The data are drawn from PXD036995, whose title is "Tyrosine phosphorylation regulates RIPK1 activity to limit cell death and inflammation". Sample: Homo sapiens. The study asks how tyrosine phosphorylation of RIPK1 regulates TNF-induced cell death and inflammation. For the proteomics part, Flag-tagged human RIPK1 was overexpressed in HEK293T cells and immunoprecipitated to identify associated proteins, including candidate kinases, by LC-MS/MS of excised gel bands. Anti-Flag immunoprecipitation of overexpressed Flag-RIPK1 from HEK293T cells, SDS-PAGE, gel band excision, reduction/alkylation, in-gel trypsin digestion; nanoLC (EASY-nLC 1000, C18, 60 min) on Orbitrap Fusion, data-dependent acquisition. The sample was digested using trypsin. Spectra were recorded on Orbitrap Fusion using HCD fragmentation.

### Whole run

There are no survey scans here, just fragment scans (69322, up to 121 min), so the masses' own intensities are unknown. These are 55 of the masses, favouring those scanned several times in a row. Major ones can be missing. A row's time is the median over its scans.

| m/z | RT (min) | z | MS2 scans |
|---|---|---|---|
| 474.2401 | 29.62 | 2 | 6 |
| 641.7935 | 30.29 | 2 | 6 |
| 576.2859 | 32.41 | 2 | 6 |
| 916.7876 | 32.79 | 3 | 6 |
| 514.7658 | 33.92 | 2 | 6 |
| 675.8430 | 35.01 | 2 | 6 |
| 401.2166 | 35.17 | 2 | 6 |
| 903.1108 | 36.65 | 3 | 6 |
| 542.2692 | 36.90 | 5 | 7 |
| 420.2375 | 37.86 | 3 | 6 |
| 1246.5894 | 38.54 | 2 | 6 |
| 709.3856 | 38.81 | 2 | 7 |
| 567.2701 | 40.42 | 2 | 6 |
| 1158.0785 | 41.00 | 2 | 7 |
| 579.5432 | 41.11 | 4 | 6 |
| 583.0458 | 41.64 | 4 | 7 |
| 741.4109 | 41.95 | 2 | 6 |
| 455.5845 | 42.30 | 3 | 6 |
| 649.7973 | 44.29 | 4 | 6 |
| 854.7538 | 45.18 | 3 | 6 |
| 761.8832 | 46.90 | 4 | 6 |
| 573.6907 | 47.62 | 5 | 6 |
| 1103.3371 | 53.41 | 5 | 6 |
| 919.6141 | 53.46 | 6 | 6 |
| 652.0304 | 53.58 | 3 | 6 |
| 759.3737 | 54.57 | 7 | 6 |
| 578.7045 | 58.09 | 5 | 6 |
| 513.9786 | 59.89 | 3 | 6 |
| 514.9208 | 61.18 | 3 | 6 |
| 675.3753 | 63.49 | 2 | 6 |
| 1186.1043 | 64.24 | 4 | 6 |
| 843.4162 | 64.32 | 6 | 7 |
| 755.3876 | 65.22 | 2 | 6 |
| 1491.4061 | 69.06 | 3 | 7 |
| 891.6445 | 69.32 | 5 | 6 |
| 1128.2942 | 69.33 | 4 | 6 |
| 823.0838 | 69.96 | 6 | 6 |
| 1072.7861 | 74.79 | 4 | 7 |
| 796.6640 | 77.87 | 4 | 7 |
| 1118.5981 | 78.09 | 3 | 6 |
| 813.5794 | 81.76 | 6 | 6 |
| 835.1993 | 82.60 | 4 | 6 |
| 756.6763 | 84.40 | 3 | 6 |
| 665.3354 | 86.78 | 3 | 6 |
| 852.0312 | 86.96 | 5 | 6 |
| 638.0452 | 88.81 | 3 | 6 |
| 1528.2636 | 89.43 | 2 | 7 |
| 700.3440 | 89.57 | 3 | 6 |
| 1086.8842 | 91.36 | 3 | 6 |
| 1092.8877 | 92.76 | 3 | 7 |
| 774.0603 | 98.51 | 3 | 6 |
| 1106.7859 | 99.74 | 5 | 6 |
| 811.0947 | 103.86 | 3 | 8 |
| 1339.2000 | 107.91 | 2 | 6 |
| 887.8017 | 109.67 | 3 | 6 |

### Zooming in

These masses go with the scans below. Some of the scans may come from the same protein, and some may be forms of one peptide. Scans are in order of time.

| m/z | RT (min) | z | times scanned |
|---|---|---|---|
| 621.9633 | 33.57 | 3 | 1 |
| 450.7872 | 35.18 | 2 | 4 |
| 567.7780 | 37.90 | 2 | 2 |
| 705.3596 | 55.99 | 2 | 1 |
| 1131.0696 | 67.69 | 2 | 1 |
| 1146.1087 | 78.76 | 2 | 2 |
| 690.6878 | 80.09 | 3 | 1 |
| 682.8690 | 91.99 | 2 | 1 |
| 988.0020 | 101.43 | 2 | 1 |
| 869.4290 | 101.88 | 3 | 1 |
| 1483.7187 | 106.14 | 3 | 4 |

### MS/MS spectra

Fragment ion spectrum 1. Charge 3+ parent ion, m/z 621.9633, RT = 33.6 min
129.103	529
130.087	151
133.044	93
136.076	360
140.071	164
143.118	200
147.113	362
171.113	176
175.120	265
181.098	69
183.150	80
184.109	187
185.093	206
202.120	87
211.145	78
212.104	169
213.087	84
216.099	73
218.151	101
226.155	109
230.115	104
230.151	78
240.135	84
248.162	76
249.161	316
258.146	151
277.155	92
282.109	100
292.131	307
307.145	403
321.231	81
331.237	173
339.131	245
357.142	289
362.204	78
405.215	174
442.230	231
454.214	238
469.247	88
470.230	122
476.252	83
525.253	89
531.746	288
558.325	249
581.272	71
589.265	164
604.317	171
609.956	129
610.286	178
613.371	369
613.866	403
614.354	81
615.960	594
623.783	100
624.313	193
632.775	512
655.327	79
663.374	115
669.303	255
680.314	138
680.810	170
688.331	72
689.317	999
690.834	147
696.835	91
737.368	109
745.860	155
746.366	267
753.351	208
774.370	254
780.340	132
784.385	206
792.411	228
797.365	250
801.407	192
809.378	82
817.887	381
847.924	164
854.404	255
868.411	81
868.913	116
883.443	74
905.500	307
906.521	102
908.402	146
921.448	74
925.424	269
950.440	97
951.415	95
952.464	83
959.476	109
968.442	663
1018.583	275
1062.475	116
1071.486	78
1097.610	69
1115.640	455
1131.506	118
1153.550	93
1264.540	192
Fragment ions: 129.103 y1-18, 130.087 y1-17, 133.044 imm C(cam), 143.118 internal GI-28, 147.113 y1, 171.113 internal GI, 202.120 a2, 212.104 b2-18, 213.087 b2-17, 216.099 internal QS, 230.115 b2, 240.135 internal SGI-18, 258.146 internal SGI, 307.145 y2, 357.142 b4-17, 454.214 y3, 469.247 b5-18, 470.230 b9^2, 525.253 b10-18^2, 531.746 y8^2, 589.265 y9^2, 615.960 p-18^3, 632.775 y10^2, 669.303 y5, 680.314 y11-18^2, 680.810 y11-17^2, 689.317 y11^2, 696.835 b13-18^2, 745.860 y12^2, 746.366 y12^2 iso1, 774.370 y13^2, 780.340 y6-17, 784.385 b8-18, 797.365 y6, 809.378 y14-17^2, 817.887 y14^2, 868.411 y15^2, 868.913 y15^2 iso1, 908.402 y7-17, 921.448 b9-18, 925.424 y7, 1062.475 y8, 1264.540 y10
Match: QTSGILSDHQQSQFC[+57.0215]K
Confidence in the match: high, 99%
Competing matches: nothing close
Probable second peptide in the scan: LYNTESQSFR/2 at m/z 622.80, with 175.120 y1, 277.155 b2, 624.313 y5, 753.351 y6, 854.404 y7, 968.442 y8, 1131.506 y9

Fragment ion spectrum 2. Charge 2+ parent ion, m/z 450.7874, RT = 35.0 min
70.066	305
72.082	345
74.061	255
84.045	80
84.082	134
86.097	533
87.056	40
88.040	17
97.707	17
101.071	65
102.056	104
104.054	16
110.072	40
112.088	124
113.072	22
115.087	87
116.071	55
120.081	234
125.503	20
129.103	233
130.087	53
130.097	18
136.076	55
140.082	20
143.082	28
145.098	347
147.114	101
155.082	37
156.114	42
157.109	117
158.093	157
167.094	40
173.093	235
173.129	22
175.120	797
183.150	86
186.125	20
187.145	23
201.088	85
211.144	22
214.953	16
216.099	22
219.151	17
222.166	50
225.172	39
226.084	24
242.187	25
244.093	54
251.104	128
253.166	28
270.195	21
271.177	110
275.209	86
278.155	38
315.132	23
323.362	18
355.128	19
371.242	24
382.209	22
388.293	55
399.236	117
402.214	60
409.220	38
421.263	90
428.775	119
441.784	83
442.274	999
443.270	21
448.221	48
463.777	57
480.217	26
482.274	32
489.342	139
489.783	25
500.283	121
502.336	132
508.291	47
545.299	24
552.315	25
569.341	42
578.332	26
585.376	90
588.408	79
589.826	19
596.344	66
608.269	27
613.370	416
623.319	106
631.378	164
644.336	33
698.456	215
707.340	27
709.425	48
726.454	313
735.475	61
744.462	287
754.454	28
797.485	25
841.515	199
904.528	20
Fragment ions: no ion series assigned
Match: unidentified

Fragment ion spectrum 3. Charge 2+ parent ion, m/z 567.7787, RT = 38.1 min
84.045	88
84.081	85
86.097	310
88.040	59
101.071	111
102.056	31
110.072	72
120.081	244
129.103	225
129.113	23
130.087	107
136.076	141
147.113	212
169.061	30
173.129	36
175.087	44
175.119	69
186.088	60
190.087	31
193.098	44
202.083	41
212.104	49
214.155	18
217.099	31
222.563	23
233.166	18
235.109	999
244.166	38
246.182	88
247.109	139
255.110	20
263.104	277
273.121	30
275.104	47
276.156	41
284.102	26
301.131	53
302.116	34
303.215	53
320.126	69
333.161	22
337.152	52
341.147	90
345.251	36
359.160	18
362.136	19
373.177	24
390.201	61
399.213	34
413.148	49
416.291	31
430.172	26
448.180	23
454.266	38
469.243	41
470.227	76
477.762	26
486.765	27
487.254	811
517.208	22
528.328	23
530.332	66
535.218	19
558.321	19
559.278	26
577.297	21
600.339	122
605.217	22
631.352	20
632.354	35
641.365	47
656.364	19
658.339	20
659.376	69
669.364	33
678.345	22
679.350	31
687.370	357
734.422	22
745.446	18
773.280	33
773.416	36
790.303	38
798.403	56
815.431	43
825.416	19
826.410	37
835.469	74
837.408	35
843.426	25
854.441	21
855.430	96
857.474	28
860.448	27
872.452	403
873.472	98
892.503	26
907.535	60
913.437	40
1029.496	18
Fragment ions: 84.045 imm E-18, 84.081 imm K-17, 86.097 imm L/I, 88.040 a1, 101.071 imm Q, 102.056 imm E, 120.081 imm F, 129.103 y1-18, 130.087 y1-17, 147.113 y1, 186.088 internal GQ, 212.104 internal PN, 235.109 a2, 255.110 internal GQS-18, 263.104 b2, 273.121 internal GQS, 276.156 y2, 302.116 b3-18, 320.126 b3, 341.147 internal PNE, 373.177 y3-17, 390.201 y3, 399.213 y7-18^2, 430.172 b4-18, 448.180 b4, 469.243 y4-18, 470.227 y4-17, 487.254 y4, 517.208 b5-18, 535.218 b5, 600.339 y5, 669.364 y6-18, 687.370 y6, 798.403 y7-17, 815.431 y7, 854.441 y8-18, 855.430 y8-17, 872.452 y8
Match: DFGQSLPNEK
Confidence in the match: high, 99%
Competing matches: nothing close

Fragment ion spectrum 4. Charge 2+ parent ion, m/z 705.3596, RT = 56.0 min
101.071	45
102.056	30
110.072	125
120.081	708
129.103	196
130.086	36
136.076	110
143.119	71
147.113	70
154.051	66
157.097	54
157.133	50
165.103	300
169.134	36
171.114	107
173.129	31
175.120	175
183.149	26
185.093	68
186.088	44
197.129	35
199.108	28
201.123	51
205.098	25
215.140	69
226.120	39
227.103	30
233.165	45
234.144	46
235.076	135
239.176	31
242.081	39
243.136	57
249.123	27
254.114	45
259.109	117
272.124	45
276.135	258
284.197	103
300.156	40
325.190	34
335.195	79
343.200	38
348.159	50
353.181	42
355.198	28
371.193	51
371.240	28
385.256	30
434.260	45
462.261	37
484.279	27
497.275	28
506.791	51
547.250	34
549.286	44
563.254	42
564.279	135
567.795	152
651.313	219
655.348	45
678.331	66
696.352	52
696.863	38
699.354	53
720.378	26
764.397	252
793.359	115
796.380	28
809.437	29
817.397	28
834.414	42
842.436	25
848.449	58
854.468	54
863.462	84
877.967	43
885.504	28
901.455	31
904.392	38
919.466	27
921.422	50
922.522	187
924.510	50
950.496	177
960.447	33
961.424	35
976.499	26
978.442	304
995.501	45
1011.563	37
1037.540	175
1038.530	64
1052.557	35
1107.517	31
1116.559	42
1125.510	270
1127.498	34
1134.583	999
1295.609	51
Fragment ions: 101.071 imm Q, 102.056 imm E, 120.081 imm F, 136.076 imm Y, 157.097 internal PS-28, 173.129 internal LS-28, 175.120 y1, 185.093 internal PS, 201.123 internal LS, 226.120 internal QP, 254.114 internal PSS-18, 259.109 b2-17, 272.124 internal PSS, 276.135 b2, 348.159 internal SPY, 371.193 internal PSSV, 484.279 internal PSSVL, 547.250 b5, 564.279 y4, 567.795 y10^2, 651.313 y5, 696.352 p-18^2, 764.397 y6, 863.462 y7, 950.496 y8, 1037.540 y9, 1134.583 y10
Match: FQPSSVLSPYER
Confidence in the match: high, 99%
Competing matches: nothing close
Probable second peptide in the scan: IGIFGQDEDVTSK/2 at m/z 704.85, with 147.113 y1, 171.114 b2, 234.144 y2, 284.197 b3, 335.195 y3, 434.260 y4, 549.286 y5, 678.331 y6, 793.359 y7, 921.422 y8, 978.442 y9, 1125.510 y10, 1295.609 y12

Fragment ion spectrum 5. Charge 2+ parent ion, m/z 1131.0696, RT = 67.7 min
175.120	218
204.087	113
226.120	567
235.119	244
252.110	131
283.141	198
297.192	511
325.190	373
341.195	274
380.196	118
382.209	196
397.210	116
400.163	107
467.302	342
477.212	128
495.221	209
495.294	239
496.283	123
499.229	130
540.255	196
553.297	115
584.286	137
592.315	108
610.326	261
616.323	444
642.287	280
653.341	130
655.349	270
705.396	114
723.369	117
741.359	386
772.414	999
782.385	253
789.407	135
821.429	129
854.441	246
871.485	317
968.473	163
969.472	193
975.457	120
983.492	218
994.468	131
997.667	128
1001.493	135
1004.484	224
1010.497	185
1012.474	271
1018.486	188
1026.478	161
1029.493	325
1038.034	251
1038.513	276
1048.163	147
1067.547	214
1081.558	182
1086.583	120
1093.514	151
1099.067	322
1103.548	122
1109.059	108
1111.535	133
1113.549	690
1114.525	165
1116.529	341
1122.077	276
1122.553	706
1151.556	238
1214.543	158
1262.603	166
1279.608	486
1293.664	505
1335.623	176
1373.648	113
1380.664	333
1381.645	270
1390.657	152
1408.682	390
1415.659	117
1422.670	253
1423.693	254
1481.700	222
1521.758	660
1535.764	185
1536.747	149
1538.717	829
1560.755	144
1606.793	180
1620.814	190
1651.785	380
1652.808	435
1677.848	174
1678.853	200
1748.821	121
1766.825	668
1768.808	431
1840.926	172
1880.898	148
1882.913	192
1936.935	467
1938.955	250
Fragment ions: 397.210 y3, 496.283 y4, 584.286 b5, 723.369 y6-17, 821.429 b8-18, 968.473 b9, 969.472 b9 iso1, 1029.493 y19-17^2, 1038.034 y19^2, 1081.558 y10, 1122.077 p-18^2, 1122.553 p-17^2, 1293.664 y12, 1380.664 a14, 1390.657 b14-18, 1408.682 b14, 1422.670 y13, 1521.758 b15, 1535.764 y14, 1606.793 y15, 1652.808 b16, 1677.848 y16, 1678.853 y16 iso1, 1748.821 b17-17, 1840.926 y17
Match: SVPHYAAIEPDGNGLMIVSYK
Confidence in the match: high, 99%
Competing matches: nothing close

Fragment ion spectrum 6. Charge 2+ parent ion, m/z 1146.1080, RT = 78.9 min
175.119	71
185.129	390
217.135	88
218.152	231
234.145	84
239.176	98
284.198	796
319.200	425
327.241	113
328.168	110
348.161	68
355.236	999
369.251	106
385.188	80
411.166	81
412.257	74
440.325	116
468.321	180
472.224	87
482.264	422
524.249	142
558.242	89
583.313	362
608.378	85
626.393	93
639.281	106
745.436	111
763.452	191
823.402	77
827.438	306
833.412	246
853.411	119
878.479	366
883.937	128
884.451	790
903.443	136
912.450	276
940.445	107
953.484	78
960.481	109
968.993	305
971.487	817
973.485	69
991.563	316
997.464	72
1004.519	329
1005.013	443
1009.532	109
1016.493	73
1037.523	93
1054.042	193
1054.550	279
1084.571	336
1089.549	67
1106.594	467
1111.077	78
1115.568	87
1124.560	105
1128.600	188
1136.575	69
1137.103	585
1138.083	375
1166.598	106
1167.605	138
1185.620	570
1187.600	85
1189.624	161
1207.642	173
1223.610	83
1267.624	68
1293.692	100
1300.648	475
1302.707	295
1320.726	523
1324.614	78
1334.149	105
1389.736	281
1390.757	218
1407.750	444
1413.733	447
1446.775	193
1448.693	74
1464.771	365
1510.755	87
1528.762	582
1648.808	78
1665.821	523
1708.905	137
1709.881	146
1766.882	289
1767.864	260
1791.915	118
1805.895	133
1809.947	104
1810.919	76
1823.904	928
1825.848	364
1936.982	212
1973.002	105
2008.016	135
Fragment ions: 185.129 b2, 218.152 y2, 284.198 b3, 319.200 y3, 327.241 a4, 355.236 b4, 411.166 internal GTHD, 440.325 a5, 468.321 b5, 482.264 y4, 583.313 y5, 608.378 b7-18, 626.393 b7, 745.436 b8-18, 763.452 b8, 827.438 y7, 833.412 y15^2, 878.479 b9, 883.937 y16^2, 884.451 y8, 903.443 y17-18^2, 912.450 y17^2, 953.484 y9-18, 960.481 y18-17^2, 968.993 y18^2, 971.487 y9, 991.563 b10, 1004.519 y19^2, 1005.013 y19^2 iso1, 1037.523 b20^2, 1054.042 y20^2, 1054.550 y20^2 iso1, 1084.571 y10, 1106.594 b11, 1137.103 p-18^2, 1167.605 y11-18, 1185.620 y11, 1189.624 b12-18, 1207.642 b12, 1300.648 y12, 1302.707 b13-18, 1320.726 b13, 1389.736 b14-18, 1407.750 b14, 1413.733 y13, 1446.775 b15-18, 1464.771 b15, 1510.755 y14-18, 1528.762 y14, 1648.808 y15-17, 1665.821 y15, 1708.905 b17, 1766.882 y16, 1791.915 b18-18, 1805.895 y17-18, 1809.947 b18, 1823.904 y17, 1936.982 y18, 1973.002 b19, 2008.016 y19
Match: ALVAIGTHDLDTLSGPFTYTAK
Confidence in the match: high, 99%
Competing matches: nothing close

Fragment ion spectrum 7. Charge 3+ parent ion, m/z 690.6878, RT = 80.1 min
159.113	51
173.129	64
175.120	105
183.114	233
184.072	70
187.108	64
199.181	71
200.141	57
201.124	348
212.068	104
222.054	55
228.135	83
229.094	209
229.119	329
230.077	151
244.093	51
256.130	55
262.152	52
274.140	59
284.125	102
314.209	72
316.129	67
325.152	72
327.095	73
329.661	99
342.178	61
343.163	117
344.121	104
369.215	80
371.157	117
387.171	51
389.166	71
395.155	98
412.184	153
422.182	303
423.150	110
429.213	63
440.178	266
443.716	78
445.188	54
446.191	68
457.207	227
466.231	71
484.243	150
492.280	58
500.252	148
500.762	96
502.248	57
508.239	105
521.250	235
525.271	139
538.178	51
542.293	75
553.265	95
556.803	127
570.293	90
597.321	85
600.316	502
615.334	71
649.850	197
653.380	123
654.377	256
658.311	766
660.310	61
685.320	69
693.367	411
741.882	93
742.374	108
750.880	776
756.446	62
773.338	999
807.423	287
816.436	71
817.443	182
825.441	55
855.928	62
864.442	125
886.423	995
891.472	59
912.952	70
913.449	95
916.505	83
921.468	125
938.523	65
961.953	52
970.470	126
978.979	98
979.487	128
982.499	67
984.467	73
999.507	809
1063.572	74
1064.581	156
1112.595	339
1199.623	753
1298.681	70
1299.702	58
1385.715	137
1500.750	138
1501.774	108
Fragment ions: 159.113 internal SV-28, 175.120 y1, 187.108 internal SV, 200.141 internal NL-28, 201.124 a2, 228.135 internal NL, 229.094 internal NN, 229.119 b2, 230.077 internal DN, 256.130 internal SVS-18, 262.152 y2, 274.140 internal SVS, 314.209 internal SLL, 325.152 b3-18, 329.661 y5^2, 342.178 internal NNL, 343.163 b3, 344.121 internal DNN, 387.171 y6^2, 389.166 internal DSVS, 422.182 y3, 429.213 a4, 440.178 b4-17, 443.716 y7^2, 457.207 b4, 500.252 y8^2, 521.250 y4, 542.293 a5, 553.265 b5-17, 556.803 y9^2, 570.293 b5, 600.316 y10^2, 649.850 y11^2, 658.311 y5, 685.320 b6, 693.367 y12^2, 741.882 y13-18^2, 742.374 y13-17^2, 750.880 y13^2, 773.338 y6, 807.423 y14^2, 855.928 y15-17^2, 864.442 y15^2, 886.423 y7, 912.952 y16-17^2, 913.449 y16-17^2 iso1, 921.468 y16^2, 970.470 y17-17^2, 978.979 y17^2, 979.487 y17^2 iso1, 999.507 y8, 1112.595 y9, 1199.623 y10, 1385.715 y12, 1500.750 y13
Match: LDNNLDSVSLLIDHVC[+57.0215]SR
Confidence in the match: high, 99%
Competing matches: nothing close

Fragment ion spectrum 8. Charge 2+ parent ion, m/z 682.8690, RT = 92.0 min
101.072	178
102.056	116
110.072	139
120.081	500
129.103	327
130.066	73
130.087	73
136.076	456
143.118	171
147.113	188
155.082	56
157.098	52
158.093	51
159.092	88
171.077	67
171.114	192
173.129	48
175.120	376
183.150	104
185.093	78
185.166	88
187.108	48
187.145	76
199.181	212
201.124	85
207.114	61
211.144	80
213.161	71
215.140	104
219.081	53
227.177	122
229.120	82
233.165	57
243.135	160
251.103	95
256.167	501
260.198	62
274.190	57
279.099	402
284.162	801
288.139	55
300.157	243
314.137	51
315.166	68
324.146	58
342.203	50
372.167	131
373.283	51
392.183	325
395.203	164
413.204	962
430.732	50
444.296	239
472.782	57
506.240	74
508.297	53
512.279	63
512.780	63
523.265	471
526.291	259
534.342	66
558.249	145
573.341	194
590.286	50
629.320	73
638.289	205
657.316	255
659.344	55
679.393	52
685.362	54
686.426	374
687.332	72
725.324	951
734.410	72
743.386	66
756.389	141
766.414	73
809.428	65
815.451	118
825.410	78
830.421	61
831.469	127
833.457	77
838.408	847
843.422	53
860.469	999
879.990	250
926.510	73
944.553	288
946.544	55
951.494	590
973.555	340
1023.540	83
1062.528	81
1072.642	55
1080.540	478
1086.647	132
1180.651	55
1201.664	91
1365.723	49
Fragment ions: 102.056 imm E, 136.076 imm Y, 158.093 y1-17, 175.120 y1, 251.103 a2, 274.190 y2, 279.099 b2, 300.157 internal LEG, 342.203 internal DLL, 392.183 b3, 430.732 y7^2, 444.296 y4, 573.341 y5, 686.426 y6, 860.469 y7, 973.555 y8, 1086.647 y9, 1201.664 y10
Match: YDLLC[+71.0371]LEGLVR
Confidence in the match: fairly high, 90%
Competing matches: nothing close

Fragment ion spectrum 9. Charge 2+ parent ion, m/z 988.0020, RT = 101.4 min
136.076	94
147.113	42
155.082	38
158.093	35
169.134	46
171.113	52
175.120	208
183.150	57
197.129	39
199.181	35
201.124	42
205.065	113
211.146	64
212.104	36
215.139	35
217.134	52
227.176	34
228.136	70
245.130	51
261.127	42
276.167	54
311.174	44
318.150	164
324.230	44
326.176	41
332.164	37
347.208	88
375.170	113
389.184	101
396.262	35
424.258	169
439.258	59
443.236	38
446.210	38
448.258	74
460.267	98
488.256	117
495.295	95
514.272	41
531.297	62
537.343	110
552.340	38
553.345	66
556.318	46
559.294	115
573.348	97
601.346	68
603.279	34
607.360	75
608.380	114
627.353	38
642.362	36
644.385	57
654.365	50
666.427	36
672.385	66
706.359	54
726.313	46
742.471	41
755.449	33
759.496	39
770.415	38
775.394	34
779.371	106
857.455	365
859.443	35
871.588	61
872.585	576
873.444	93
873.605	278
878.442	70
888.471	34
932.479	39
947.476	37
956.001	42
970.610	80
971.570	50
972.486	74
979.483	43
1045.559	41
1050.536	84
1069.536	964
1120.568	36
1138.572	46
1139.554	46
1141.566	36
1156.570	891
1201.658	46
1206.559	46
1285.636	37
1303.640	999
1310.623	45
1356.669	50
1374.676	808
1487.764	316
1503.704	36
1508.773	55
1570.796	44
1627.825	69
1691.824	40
Fragment ions: 136.076 imm Y, 158.093 y1-17, 171.113 b2, 175.120 y1, 205.065 internal GM[+15.9949], 228.136 internal GIG, 261.127 internal M[+15.9949]L, 276.167 y2, 318.150 internal IGM[+15.9949], 332.164 internal M[+15.9949]LA, 347.208 y3, 375.170 internal GIGM[+15.9949], 424.258 b5-64, 488.256 b5, 537.343 b6-64, 573.348 a6, 601.346 b6, 607.360 y5, 608.380 b7-64, 644.385 a7, 654.365 b7-18, 672.385 b7, 755.449 b8-64, 770.415 y6, 857.455 y7, 888.471 b9-18, 972.486 y8, 979.483 p-17^2, 1069.536 y9, 1138.572 y10-18, 1139.554 y10-17, 1156.570 y10, 1285.636 y11-18, 1303.640 y11, 1356.669 y12-18, 1374.676 y12, 1487.764 y13, 1570.796 y14-64, 1627.825 y15-64, 1691.824 y15
Match: IGIGM[+15.9949]LAFSPDSYFLATR
Confidence in the match: fairly high, 90%
Competing matches: nothing close

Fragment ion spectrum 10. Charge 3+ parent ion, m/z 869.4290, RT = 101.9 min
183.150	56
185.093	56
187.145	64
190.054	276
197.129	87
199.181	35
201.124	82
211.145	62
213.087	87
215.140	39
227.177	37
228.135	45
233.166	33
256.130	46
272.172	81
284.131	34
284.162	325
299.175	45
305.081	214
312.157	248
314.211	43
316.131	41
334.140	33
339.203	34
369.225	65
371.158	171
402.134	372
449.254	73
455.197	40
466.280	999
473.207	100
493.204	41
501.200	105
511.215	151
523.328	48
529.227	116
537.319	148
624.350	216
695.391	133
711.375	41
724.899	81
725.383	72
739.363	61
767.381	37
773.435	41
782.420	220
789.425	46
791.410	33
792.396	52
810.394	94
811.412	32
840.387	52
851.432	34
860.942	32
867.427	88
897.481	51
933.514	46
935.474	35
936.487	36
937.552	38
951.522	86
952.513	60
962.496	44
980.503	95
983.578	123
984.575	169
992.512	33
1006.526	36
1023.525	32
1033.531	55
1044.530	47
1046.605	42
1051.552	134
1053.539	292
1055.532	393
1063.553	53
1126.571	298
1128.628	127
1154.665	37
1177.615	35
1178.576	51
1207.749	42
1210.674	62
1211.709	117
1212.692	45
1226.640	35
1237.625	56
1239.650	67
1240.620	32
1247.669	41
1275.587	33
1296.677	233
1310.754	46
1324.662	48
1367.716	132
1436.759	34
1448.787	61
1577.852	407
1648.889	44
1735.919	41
Fragment ions: 183.150 internal PL-28, 185.093 internal DP-28, 190.054 b1, 197.129 internal PV, 211.145 internal PL, 213.087 internal DP, 256.130 internal PGT, 272.172 y2, 305.081 b2, 312.157 internal DPV, 339.203 internal PLAG, 369.225 y3, 371.158 internal PGTD, 402.134 b3, 449.254 y4-17, 466.280 y4, 473.207 a4, 501.200 b4, 523.328 internal PLAGLA, 529.227 internal PGTDSA, 537.319 y5, 624.350 y6, 695.391 y7, 782.420 y8, 789.425 y16^2, 1044.530 y22-18^2, 1053.539 y22^2, 1055.532 y10, 1126.571 y11, 1239.650 y12, 1296.677 y13, 1367.716 y14, 1577.852 y16, 1648.889 y17, 1735.919 y18
Match: [+42.0106]-M[+15.9949]DPVPGTDSAPLAGLAWSSASAPPPR
Confidence in the match: high, 99%
Competing matches: nothing close

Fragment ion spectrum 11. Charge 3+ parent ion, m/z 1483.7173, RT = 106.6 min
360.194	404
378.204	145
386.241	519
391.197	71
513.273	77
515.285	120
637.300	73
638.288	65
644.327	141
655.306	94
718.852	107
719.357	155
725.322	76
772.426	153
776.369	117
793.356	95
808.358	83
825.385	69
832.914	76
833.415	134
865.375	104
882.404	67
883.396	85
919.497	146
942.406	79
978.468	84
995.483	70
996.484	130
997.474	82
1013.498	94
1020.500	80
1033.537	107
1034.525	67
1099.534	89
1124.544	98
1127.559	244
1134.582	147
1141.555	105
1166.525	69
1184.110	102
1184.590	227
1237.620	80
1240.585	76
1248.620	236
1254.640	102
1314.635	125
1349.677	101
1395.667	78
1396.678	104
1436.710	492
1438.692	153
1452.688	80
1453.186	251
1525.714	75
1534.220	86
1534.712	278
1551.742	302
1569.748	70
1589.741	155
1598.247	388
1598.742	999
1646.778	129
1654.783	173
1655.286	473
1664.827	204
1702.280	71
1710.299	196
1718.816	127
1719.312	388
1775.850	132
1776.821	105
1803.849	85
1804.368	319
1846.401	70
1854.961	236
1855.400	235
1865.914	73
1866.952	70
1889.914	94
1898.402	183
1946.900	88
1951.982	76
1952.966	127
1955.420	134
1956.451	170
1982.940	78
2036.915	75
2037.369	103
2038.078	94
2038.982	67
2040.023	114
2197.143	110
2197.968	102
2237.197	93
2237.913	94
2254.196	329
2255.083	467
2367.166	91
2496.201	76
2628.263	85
Fragment ions: no ion series assigned
Match: unassigned

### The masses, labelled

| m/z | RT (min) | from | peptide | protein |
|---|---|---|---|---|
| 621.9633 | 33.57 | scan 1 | QTSGILSDHQQSQFC[+57.0215]K | CASP8 (or a close relative) |
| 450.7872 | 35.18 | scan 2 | unknown | - |
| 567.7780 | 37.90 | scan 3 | DFGQSLPNEK | CASP8 (or a close relative) |
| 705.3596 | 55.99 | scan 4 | FQPSSVLSPYER | TSEN54 |
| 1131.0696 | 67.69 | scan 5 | SVPHYAAIEPDGNGLMIVSYK | NUDCD1 |
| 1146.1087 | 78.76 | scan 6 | ALVAIGTHDLDTLSGPFTYTAK | FARSB |
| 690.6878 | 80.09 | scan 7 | LDNNLDSVSLLIDHVC[+57.0215]SR | WDR26 |
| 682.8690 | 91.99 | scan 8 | YDLLC[+71.0371]LEGLVR | FARSB |
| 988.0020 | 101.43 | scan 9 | IGIGM[+15.9949]LAFSPDSYFLATR | WRAP73 |
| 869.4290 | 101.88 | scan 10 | [+42.0106]-M[+15.9949]DPVPGTDSAPLAGLAWSSASAPPPR | MVB12A |
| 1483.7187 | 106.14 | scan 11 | unknown | - |

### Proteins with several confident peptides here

- Scans 1 and 3: 2 peptides of Isoform 5 of Caspase-8 (CASP8, Q14790-5). These scans cover residues 199-224 of its 235 residues. Each could also come from a close relative.
- Scans 6 and 8: 2 peptides of Phenylalanine--tRNA ligase beta subunit (FARSB, Q9NSD9). These scans cover residues 72-82 and 155-176 of its 589 residues.